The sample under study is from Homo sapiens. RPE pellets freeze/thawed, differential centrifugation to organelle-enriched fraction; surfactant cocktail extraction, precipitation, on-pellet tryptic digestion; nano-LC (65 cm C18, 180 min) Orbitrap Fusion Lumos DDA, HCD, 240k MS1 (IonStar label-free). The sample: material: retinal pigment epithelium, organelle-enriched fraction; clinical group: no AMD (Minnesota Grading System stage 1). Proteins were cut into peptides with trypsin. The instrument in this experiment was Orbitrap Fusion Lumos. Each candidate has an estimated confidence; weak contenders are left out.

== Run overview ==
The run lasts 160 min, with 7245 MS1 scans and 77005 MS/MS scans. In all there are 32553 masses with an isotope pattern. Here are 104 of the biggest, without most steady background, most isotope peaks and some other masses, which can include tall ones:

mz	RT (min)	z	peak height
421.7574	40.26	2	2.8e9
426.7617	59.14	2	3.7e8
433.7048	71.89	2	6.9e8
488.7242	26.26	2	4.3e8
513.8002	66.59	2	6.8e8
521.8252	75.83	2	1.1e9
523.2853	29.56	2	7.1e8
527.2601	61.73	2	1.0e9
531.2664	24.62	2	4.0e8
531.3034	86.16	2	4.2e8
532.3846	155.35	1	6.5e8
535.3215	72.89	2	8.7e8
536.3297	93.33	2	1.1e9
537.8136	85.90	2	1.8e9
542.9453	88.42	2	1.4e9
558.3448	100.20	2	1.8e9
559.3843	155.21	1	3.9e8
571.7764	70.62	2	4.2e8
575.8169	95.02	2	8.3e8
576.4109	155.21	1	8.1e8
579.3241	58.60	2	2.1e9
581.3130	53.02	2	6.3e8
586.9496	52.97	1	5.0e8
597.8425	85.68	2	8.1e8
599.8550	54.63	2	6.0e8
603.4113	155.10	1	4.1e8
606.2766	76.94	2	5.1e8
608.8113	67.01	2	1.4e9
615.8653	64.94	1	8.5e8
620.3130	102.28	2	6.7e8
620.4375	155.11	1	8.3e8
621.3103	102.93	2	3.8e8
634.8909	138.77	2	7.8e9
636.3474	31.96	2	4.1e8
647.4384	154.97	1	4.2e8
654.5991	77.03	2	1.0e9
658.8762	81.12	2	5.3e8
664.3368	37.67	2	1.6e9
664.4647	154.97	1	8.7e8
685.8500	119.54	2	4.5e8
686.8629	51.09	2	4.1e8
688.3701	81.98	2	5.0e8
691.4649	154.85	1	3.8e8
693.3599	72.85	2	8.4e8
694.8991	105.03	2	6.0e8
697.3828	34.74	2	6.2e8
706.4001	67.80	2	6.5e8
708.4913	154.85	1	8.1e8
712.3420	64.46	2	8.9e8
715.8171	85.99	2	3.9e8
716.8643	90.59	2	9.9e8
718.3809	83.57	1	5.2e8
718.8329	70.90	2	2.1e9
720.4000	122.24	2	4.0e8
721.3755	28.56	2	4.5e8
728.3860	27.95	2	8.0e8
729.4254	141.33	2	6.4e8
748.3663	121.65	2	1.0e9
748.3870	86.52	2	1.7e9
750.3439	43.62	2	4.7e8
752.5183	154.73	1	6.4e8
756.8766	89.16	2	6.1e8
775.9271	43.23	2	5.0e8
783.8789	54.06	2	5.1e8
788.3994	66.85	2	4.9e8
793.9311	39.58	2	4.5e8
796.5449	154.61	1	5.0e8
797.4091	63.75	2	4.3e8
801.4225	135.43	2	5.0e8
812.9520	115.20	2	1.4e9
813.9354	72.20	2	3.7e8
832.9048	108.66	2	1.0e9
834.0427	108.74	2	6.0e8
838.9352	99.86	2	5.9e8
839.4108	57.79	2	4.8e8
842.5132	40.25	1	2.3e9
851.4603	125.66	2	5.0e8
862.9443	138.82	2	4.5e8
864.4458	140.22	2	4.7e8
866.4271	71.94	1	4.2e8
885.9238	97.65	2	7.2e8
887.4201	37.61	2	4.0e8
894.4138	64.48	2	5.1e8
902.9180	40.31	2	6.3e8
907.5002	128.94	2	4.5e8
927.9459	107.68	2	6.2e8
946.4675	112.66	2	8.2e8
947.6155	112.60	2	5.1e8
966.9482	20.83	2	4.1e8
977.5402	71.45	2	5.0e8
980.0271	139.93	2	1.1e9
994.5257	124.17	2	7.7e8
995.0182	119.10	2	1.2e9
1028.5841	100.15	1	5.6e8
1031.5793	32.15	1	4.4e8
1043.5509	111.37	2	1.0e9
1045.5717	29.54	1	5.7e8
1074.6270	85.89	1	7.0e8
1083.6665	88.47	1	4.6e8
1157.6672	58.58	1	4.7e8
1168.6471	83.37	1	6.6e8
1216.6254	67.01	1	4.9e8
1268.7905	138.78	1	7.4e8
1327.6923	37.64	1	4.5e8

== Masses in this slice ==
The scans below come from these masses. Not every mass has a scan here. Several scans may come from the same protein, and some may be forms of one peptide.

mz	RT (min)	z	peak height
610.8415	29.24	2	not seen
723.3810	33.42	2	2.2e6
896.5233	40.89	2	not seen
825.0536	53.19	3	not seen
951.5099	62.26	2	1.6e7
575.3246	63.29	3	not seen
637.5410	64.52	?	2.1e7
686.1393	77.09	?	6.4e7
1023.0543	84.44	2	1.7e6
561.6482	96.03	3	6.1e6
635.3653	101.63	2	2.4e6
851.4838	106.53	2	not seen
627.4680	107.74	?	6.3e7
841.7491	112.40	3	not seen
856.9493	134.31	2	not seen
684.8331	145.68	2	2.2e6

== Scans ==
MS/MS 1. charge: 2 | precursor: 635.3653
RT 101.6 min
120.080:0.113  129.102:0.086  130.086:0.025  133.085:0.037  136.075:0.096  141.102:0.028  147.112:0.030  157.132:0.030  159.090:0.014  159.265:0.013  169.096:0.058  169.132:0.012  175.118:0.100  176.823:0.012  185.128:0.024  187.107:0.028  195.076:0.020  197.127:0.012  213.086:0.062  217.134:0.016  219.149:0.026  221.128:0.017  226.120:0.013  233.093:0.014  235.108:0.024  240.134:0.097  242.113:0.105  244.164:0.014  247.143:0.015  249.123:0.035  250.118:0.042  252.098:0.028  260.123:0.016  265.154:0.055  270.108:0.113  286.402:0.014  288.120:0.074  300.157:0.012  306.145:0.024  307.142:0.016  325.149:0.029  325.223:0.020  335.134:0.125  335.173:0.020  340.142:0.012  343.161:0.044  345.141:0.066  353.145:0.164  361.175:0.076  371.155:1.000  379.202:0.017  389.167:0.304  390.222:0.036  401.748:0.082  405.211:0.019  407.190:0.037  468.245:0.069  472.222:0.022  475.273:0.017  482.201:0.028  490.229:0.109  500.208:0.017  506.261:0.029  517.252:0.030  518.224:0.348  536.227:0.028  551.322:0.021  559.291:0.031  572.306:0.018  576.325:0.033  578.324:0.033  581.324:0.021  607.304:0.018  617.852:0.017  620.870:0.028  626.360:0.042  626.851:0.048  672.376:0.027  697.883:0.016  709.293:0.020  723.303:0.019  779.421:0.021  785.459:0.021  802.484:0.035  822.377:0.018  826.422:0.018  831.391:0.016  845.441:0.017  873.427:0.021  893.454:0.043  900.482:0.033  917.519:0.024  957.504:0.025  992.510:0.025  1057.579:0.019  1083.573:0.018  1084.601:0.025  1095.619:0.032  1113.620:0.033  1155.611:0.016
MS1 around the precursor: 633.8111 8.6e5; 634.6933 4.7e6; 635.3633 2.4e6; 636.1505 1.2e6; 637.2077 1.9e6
Peaks accounted for:
141.102: a2
169.096: b2
175.118: y1
240.134: b3
401.748: y7++
468.245: b5
475.273: y4
551.322: y10++
559.291: y5-NH3
576.325: y5
578.324: y11-NH3++
581.324: b6
626.360: prec-H2O++
626.851: prec-NH3++
672.376: y6-NH3
785.459: y7-NH3
802.484: y7
900.482: y8-NH3
917.519: y8
1084.601: y10-NH3
1095.619: b11
Peptide call: PAALDLITSGRR (confident)

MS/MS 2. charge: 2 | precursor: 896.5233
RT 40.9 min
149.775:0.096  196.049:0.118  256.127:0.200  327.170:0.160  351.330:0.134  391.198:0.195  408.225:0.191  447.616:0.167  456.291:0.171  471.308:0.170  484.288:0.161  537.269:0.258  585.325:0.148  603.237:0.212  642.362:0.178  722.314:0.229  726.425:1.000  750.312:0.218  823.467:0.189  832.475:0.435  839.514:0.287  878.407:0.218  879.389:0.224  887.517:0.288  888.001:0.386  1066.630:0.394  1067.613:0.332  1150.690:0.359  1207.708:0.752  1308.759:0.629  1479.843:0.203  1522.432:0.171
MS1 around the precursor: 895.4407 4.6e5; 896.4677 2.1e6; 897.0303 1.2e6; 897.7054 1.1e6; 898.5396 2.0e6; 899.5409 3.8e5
Peaks accounted for:
256.127: TGP internal
456.291: a5
471.308: y4
484.288: b5
585.325: b6
642.362: b7
726.425: y7
823.467: b17++
832.475: y17++
839.514: y8
887.517: prec-H2O++
888.001: prec-NH3++
1066.630: b11
1150.690: y11
1207.708: y12
1308.759: y13
Peptide call: KGQGLTGPTLLPGTPARK (fairly confident)

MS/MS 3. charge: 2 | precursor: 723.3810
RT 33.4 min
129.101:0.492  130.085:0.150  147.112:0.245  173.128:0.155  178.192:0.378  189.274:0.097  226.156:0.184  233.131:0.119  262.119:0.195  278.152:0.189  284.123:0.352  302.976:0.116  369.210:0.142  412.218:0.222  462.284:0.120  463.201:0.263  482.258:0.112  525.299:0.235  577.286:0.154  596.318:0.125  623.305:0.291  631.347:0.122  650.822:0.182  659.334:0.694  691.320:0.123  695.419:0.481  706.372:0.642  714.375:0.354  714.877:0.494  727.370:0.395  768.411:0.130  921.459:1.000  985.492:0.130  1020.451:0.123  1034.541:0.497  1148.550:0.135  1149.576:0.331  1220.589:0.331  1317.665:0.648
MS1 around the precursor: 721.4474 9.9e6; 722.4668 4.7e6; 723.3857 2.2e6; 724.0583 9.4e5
Peaks accounted for:
129.101: y1-H2O
130.085: y1-NH3
147.112: y1
226.156: b2
278.152: y2
284.123: PAD internal
412.218: b4
525.299: b5
650.822: y11-NH3++
659.334: y11++
714.375: prec-H2O++
714.877: prec-NH3++
921.459: y7
1034.541: y8
1149.576: y9
1220.589: y10
1317.665: y11
Peptide call: KPADIPNRFEMK (confident)

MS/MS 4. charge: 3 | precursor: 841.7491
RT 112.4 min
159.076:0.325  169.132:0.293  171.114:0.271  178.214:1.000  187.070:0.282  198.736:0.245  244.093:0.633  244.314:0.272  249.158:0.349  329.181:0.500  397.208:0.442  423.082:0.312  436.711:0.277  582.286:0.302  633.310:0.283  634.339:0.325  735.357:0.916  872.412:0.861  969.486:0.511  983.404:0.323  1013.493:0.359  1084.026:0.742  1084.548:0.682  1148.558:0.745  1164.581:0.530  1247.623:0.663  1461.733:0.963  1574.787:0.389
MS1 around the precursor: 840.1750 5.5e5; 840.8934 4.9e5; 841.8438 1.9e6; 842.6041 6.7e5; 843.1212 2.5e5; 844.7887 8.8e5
Peaks accounted for:
159.076: a2
171.114: GI internal
187.070: b2
244.093: b3
436.711: y7++
735.357: y6
872.412: y7
969.486: y16++
1084.026: y19++
1148.558: y9
1247.623: y10
1461.733: y12
1574.787: y13
Peptide call: GEGIAASPEHIDVVYLHGYGWPR (fairly confident)

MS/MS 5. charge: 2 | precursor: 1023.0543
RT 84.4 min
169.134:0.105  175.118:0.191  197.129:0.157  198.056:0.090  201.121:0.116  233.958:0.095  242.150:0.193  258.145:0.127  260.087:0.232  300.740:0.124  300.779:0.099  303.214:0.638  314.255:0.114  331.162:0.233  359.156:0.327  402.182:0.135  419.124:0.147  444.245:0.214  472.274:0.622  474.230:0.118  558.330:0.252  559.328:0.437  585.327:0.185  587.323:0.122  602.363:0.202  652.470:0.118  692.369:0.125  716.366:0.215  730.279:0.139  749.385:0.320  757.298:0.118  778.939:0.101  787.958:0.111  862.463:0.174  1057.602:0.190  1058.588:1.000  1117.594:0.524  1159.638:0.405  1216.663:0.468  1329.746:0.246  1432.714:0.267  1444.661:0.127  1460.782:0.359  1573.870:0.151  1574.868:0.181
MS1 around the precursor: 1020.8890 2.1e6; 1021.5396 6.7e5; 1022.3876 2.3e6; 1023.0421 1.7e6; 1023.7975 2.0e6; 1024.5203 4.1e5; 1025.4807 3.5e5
Peaks accounted for:
175.118: y1
260.087: b3
303.214: y2
331.162: a4
359.156: b4
585.327: b6
602.363: y5
716.366: b7
1117.594: y10
1216.663: y11
1329.746: y12
1460.782: y13
1573.870: y14
1574.868: y14 13C
Peptide call: GSDVIIMLVGNKTDLADKR (confident)
Likely also present: IQC(cam)EENLTPVIGGYPVEK [z=2] - b2 242.150, b3 402.182, y4 472.274, y7 749.385, y8 862.463, y10 1058.588, y11 1159.638

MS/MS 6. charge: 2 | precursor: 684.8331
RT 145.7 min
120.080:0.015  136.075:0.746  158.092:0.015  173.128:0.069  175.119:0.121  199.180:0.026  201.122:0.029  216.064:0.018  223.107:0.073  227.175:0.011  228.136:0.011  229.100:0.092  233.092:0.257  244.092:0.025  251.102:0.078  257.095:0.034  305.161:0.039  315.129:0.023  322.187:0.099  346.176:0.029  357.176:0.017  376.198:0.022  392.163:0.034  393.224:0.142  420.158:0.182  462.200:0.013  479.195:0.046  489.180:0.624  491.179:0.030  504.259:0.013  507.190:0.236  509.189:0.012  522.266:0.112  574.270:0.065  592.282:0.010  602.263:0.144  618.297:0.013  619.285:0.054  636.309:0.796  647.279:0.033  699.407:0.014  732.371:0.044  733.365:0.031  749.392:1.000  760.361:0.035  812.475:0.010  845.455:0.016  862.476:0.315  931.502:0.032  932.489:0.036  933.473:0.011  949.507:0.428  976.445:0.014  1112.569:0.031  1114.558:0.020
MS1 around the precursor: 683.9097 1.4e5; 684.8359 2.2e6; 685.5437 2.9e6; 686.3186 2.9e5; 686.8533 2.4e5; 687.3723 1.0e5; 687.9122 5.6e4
Peaks accounted for:
120.080: imm. F
136.075: imm. Y
158.092: y1-NH3
173.128: SL-CO internal
175.119: y1
199.180: LI-CO internal
201.122: SL internal
223.107: YS-CO internal
227.175: LI internal
228.136: IN internal
229.100: a2
233.092: YS-H2O internal
244.092: NE internal
251.102: YS internal
257.095: b2
305.161: y2-NH3
315.129: NEA internal
322.187: y2
357.176: INE internal
376.198: y3-NH3
392.163: a3
393.224: y3
420.158: b3
462.200: NEAF internal
479.195: a4
489.180: b4-H2O
504.259: y4-H2O
507.190: b4
522.266: y4
602.263: b5-H2O
618.297: y5-H2O
619.285: y5-NH3
636.309: y5
732.371: y6-NH3
733.365: b6
749.392: y6
845.455: y7-NH3
862.476: y7
931.502: y8-H2O
932.489: y8-NH3
949.507: y8
976.445: b8
1112.569: y9
Peptide call: C(pyrocam)LYSLINEAFR (leaning)

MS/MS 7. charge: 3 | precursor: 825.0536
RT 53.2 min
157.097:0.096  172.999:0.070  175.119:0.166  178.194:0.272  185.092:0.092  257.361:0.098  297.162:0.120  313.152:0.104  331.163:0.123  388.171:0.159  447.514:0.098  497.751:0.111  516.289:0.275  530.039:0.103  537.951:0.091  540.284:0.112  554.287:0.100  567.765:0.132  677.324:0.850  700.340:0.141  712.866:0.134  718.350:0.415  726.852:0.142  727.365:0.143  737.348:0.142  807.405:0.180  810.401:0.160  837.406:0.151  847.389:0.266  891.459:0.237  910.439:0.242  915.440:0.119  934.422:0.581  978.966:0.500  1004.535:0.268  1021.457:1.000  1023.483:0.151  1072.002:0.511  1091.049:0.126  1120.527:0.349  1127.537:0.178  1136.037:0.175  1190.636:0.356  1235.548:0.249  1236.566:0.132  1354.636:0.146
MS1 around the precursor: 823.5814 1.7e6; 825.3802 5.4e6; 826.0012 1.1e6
Peaks accounted for:
175.119: y1
185.092: b2-H2O
313.152: b3-H2O
331.163: b3
497.751: b8++
516.289: y4
554.287: b9++
677.324: b11++
700.340: y6-H2O
718.350: y6
726.852: b12++
810.401: b6
847.389: y7
910.439: y16++
934.422: y8
978.966: y17++
1021.457: y9
1072.002: y18++
1120.527: y10
1127.537: y19-NH3++
1136.037: y19++
1235.548: y11
Peptide call: TTQWHRPSLMDVSSESDNNIR (confident)

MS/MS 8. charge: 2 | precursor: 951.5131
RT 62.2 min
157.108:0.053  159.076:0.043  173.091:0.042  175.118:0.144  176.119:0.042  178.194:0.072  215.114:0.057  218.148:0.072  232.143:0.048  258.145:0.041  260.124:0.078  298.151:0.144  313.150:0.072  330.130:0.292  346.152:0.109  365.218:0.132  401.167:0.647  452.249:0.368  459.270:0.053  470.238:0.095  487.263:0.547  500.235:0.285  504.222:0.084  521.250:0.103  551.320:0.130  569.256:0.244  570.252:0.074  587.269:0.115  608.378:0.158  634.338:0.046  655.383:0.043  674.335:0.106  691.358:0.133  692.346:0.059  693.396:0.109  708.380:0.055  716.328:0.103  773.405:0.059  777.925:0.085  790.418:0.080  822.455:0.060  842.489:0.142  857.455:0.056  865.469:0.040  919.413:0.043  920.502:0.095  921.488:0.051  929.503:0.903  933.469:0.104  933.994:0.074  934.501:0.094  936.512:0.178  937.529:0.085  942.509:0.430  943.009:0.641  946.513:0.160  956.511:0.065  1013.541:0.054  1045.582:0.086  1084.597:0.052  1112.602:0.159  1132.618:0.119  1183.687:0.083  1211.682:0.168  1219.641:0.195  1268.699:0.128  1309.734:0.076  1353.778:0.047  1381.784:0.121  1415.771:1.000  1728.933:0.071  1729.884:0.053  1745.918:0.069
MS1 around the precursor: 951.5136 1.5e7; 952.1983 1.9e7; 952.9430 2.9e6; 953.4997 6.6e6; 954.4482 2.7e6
Peaks accounted for:
157.108: y1-H2O
159.076: AS internal
173.091: b2
175.118: y1
215.114: y2-NH3
232.143: y2
260.124: b3
313.150: b4-H2O
346.152: y3-NH3
459.270: a5
470.238: b5-NH3
487.263: b5
504.222: y5-NH3
521.250: y5
634.338: y6
674.335: y7-NH3
691.358: y7
708.380: y15++
773.405: y8-NH3
777.925: y16-NH3++
790.418: y8
857.455: b9
865.469: y18++
929.503: y10-NH3
942.509: prec-H2O++
943.009: prec-NH3++
946.513: y10
956.511: b10
1013.541: b11
1045.582: y11
1112.602: b12
1132.618: y12
1183.687: a13
1211.682: b13
1219.641: y13
1268.699: b14
1353.778: a15
1381.784: b15
1415.771: y15
Peptide call: TASARPVSSVGVVGLGTMGR (confident)

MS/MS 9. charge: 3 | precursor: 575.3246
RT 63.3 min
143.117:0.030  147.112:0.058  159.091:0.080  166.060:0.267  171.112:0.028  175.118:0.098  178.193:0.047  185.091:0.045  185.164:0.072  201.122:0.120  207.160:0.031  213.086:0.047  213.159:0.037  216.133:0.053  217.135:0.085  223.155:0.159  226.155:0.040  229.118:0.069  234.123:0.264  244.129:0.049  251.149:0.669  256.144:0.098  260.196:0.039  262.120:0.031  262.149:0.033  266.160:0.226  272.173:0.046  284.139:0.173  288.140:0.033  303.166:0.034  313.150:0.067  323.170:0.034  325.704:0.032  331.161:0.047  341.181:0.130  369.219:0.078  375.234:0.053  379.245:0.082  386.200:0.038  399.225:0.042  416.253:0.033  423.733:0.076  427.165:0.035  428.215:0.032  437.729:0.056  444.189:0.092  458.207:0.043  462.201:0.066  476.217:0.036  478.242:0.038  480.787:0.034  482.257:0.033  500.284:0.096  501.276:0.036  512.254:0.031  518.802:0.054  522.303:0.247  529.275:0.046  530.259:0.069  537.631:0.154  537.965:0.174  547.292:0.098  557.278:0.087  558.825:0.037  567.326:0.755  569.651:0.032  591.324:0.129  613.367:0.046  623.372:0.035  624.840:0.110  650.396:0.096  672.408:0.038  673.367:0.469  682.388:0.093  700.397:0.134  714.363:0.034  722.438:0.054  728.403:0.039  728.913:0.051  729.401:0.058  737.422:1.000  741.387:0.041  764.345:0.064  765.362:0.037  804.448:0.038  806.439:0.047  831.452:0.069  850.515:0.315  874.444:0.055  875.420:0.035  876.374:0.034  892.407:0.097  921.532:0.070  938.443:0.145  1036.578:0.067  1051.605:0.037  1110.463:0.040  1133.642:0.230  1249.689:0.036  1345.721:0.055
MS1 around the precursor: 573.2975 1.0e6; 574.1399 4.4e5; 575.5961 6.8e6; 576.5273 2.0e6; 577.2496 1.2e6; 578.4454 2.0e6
Peaks accounted for:
159.091: imm. W
175.118: y1
185.091: PD-CO internal
201.122: LS internal
213.086: PD internal
216.133: SK internal
223.155: a2
226.155: KP internal
251.149: b2
256.144: PW-CO internal
262.149: y2
266.160: HK internal
284.139: PW internal
325.704: y5++
341.181: KPD internal
369.219: y6++
375.234: y3
379.245: b3
437.729: b7++
478.242: HKPD internal
518.802: y8++
522.303: y4
529.275: b9-NH3++
537.631: y13+++
537.965: y13+++ 13C
567.326: y9++
569.651: prec-NH3+++
591.324: b5
624.840: y10++
650.396: y5
673.367: y11++
728.403: y12-H2O++
737.422: y6
850.515: y7
874.444: b7
1036.578: y8
1133.642: y9
1345.721: y11
Peptide call: IHKPDPWLSKFLSR (confident)

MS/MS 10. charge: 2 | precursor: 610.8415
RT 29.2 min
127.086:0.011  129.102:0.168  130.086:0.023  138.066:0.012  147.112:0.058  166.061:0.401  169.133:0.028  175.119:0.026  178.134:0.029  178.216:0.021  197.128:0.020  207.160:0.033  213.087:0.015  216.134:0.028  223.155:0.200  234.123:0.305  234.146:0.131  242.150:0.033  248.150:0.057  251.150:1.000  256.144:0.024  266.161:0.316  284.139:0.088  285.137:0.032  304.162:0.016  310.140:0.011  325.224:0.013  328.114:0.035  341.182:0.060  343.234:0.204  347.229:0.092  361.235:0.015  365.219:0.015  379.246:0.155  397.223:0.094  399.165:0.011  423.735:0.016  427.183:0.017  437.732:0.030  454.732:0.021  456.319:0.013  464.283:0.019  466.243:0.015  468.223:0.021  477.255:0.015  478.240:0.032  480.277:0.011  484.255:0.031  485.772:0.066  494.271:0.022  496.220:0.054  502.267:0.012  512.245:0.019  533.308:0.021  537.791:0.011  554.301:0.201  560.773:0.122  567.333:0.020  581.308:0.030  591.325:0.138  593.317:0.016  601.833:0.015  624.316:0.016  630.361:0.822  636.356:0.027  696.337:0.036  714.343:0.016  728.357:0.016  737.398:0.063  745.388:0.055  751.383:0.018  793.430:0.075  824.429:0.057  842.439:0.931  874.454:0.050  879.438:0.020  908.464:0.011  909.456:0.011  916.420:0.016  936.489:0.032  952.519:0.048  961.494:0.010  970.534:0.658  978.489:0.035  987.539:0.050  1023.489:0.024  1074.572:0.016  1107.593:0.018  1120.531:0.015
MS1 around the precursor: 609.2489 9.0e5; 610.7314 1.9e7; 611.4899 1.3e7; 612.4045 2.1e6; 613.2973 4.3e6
Against scan 9, this peptide measures about 503.28 Da lighter. Recurring here: that scan's b2, b3, b5, b7 and b7++. Moved by the same mass: scan 9's y5 to 147.112 (y1 here), y6 to 234.146 (y2 here), y7 to 347.229 (y3 here), y8 to 533.308 (y4 here), y9 to 630.361 (y5 here).
Peaks accounted for:
129.102: y1-H2O
130.086: y1-NH3
147.112: y1
213.087: PD internal
216.134: y2-H2O
223.155: a2
234.146: y2
251.150: b2
256.144: PW-CO internal
266.161: HK internal
284.139: PW internal
310.140: PDP internal
341.182: KPD internal
347.229: y3
361.235: b3-H2O
379.246: b3
397.223: PWL internal
399.165: DPW internal
437.732: b7++
477.255: y8-NH3++
478.240: HKPD internal
484.255: PWLS internal
485.772: y8++
494.271: b8++
496.220: PDPW internal
533.308: y4
537.791: b9++
554.301: y9++
591.325: b5
601.833: prec-H2O++
630.361: y5
696.337: PDPWLS internal
728.357: y6-NH3
745.388: y6
824.429: y7-H2O
842.439: y7
874.454: b7
952.519: y8-H2O
970.534: y8
987.539: b8
1074.572: b9
1107.593: y9
Peptide call: IHKPDPWLSK (confident)

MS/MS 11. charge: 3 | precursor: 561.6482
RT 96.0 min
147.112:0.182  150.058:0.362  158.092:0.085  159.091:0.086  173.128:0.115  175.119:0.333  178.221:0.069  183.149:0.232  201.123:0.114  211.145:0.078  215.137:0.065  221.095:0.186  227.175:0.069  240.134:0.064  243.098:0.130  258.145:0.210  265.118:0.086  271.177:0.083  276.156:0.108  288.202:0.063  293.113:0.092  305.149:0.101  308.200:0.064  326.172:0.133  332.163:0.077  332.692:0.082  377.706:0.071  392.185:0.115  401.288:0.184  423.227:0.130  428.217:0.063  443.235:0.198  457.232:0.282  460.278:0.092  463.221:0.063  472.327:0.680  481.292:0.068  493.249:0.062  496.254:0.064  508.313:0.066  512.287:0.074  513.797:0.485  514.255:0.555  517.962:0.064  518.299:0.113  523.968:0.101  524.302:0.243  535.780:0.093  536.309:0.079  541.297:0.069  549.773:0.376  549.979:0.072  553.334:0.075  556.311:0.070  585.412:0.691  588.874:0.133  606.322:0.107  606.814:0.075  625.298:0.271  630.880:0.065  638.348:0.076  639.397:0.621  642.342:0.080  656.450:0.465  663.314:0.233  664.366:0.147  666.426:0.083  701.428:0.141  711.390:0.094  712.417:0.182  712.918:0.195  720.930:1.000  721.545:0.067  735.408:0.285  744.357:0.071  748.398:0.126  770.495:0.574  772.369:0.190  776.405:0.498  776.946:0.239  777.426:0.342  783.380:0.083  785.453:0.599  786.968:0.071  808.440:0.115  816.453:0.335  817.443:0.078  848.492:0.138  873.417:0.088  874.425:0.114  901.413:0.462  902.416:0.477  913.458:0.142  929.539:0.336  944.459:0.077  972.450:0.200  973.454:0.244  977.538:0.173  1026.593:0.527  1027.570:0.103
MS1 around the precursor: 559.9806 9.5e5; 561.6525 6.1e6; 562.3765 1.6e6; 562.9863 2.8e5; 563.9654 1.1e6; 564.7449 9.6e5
Peaks accounted for:
158.092: y1-NH3
175.119: y1
227.175: LI internal
243.098: b2
265.118: YT internal
271.177: y2-NH3
288.202: y2
293.113: EY internal
332.163: b5++
401.288: y3
457.232: b7++
472.327: y4
514.255: b8++
523.968: y13+++
549.773: b9++
585.412: y5
588.874: y10++
606.322: b10++
630.880: y11-NH3++
639.397: y11++
656.450: y6
663.314: b5
712.417: y12-NH3++
712.918: y12-NH3++ 13C
720.930: y12++
770.495: y7
776.405: b6
776.946: y13-NH3++
785.453: y13++
913.458: b7
Peptide call: (ac)-AEYTRLHNALALIR (confident)

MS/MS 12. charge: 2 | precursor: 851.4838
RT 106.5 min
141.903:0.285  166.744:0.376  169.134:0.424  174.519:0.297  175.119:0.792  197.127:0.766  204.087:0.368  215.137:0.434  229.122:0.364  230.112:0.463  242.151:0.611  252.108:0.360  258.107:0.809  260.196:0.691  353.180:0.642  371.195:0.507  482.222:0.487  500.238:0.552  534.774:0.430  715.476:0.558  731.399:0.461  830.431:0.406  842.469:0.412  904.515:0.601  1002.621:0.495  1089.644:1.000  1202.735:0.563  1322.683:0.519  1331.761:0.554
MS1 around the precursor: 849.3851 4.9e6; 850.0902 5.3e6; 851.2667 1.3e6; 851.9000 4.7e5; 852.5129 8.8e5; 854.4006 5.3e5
Peaks accounted for:
215.137: a2
230.112: QE-CO internal
242.151: LQ internal
258.107: QE internal
260.196: y2
353.180: b3-H2O
371.195: b3
482.222: b4-H2O
500.238: b4
715.476: y6
842.469: prec-H2O++
1002.621: y9
1089.644: y10
1202.735: y11
1331.761: y12
Peptide call: ELQELSSSIKDLVLK (fairly confident)

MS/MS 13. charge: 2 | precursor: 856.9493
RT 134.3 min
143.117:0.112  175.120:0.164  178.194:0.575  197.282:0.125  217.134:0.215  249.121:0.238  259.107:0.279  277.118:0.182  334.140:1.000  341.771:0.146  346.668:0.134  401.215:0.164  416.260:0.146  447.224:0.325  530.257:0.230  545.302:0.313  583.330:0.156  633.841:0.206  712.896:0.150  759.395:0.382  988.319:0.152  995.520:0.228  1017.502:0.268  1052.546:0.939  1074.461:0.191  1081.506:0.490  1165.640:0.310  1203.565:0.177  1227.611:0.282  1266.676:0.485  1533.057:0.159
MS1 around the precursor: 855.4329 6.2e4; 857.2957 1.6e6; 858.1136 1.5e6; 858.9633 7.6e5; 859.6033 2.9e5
Peaks accounted for:
175.120: y1
249.121: a2
259.107: b2-H2O
277.118: b2
334.140: b3
416.260: y3
447.224: b4
530.257: b5-H2O
545.302: y4
633.841: y11++
759.395: y6
995.520: y8
1052.546: y9
1165.640: y10
1266.676: y11
Peptide call: (fo)-TFGLTLGHVVDEIQR (leaning); T(fo)FGLTLGHVVDEIQR (doubtful)
Localization is not certain.

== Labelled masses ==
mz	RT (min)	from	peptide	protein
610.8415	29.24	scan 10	IHKPDPWLSK	EHHADH
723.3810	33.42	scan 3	KPADIPNRFEMK	NEDD4L
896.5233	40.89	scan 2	KGQGLTGPTLLPGTPARK	EHHADH
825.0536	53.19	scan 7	TTQWHRPSLMDVSSESDNNIR	NEDD4L
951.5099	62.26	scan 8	TASARPVSSVGVVGLGTMGR	EHHADH
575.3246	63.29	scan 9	IHKPDPWLSKFLSR	EHHADH
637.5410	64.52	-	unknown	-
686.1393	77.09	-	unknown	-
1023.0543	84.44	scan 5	GSDVIIMLVGNKTDLADKR	RAB6A (or a close relative)
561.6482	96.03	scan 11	(ac)-AEYTRLHNALALIR	EHHADH
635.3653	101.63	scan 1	PAALDLITSGRR	EHHADH
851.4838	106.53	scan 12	ELQELSSSIKDLVLK	UFL1
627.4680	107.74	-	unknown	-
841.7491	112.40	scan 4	GEGIAASPEHIDVVYLHGYGWPR	EHHADH
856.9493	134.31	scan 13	(fo)-TFGLTLGHVVDEIQR (site uncertain)	EHHADH
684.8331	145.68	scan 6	C(pyrocam)LYSLINEAFR (uncertain)	EHHADH, if the peptide is right

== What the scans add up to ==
- Scans 1, 2, 4, 8, 9, 10, 11 and 13: 8 peptides of Peroxisomal bifunctional enzyme (EHHADH, Q08426). These scans cover residues 2-15, 71-85, 146-157, 291-310, 535-552, 589-602 and 636-658 of its 723 residues. Scan 6 may belong here too.
- Scans 3 and 7: 2 peptides of E3 ubiquitin-protein ligase NEDD4-like (NEDD4L, Q96PU5). These scans cover residues 218-238 and 610-621 of its 975 residues.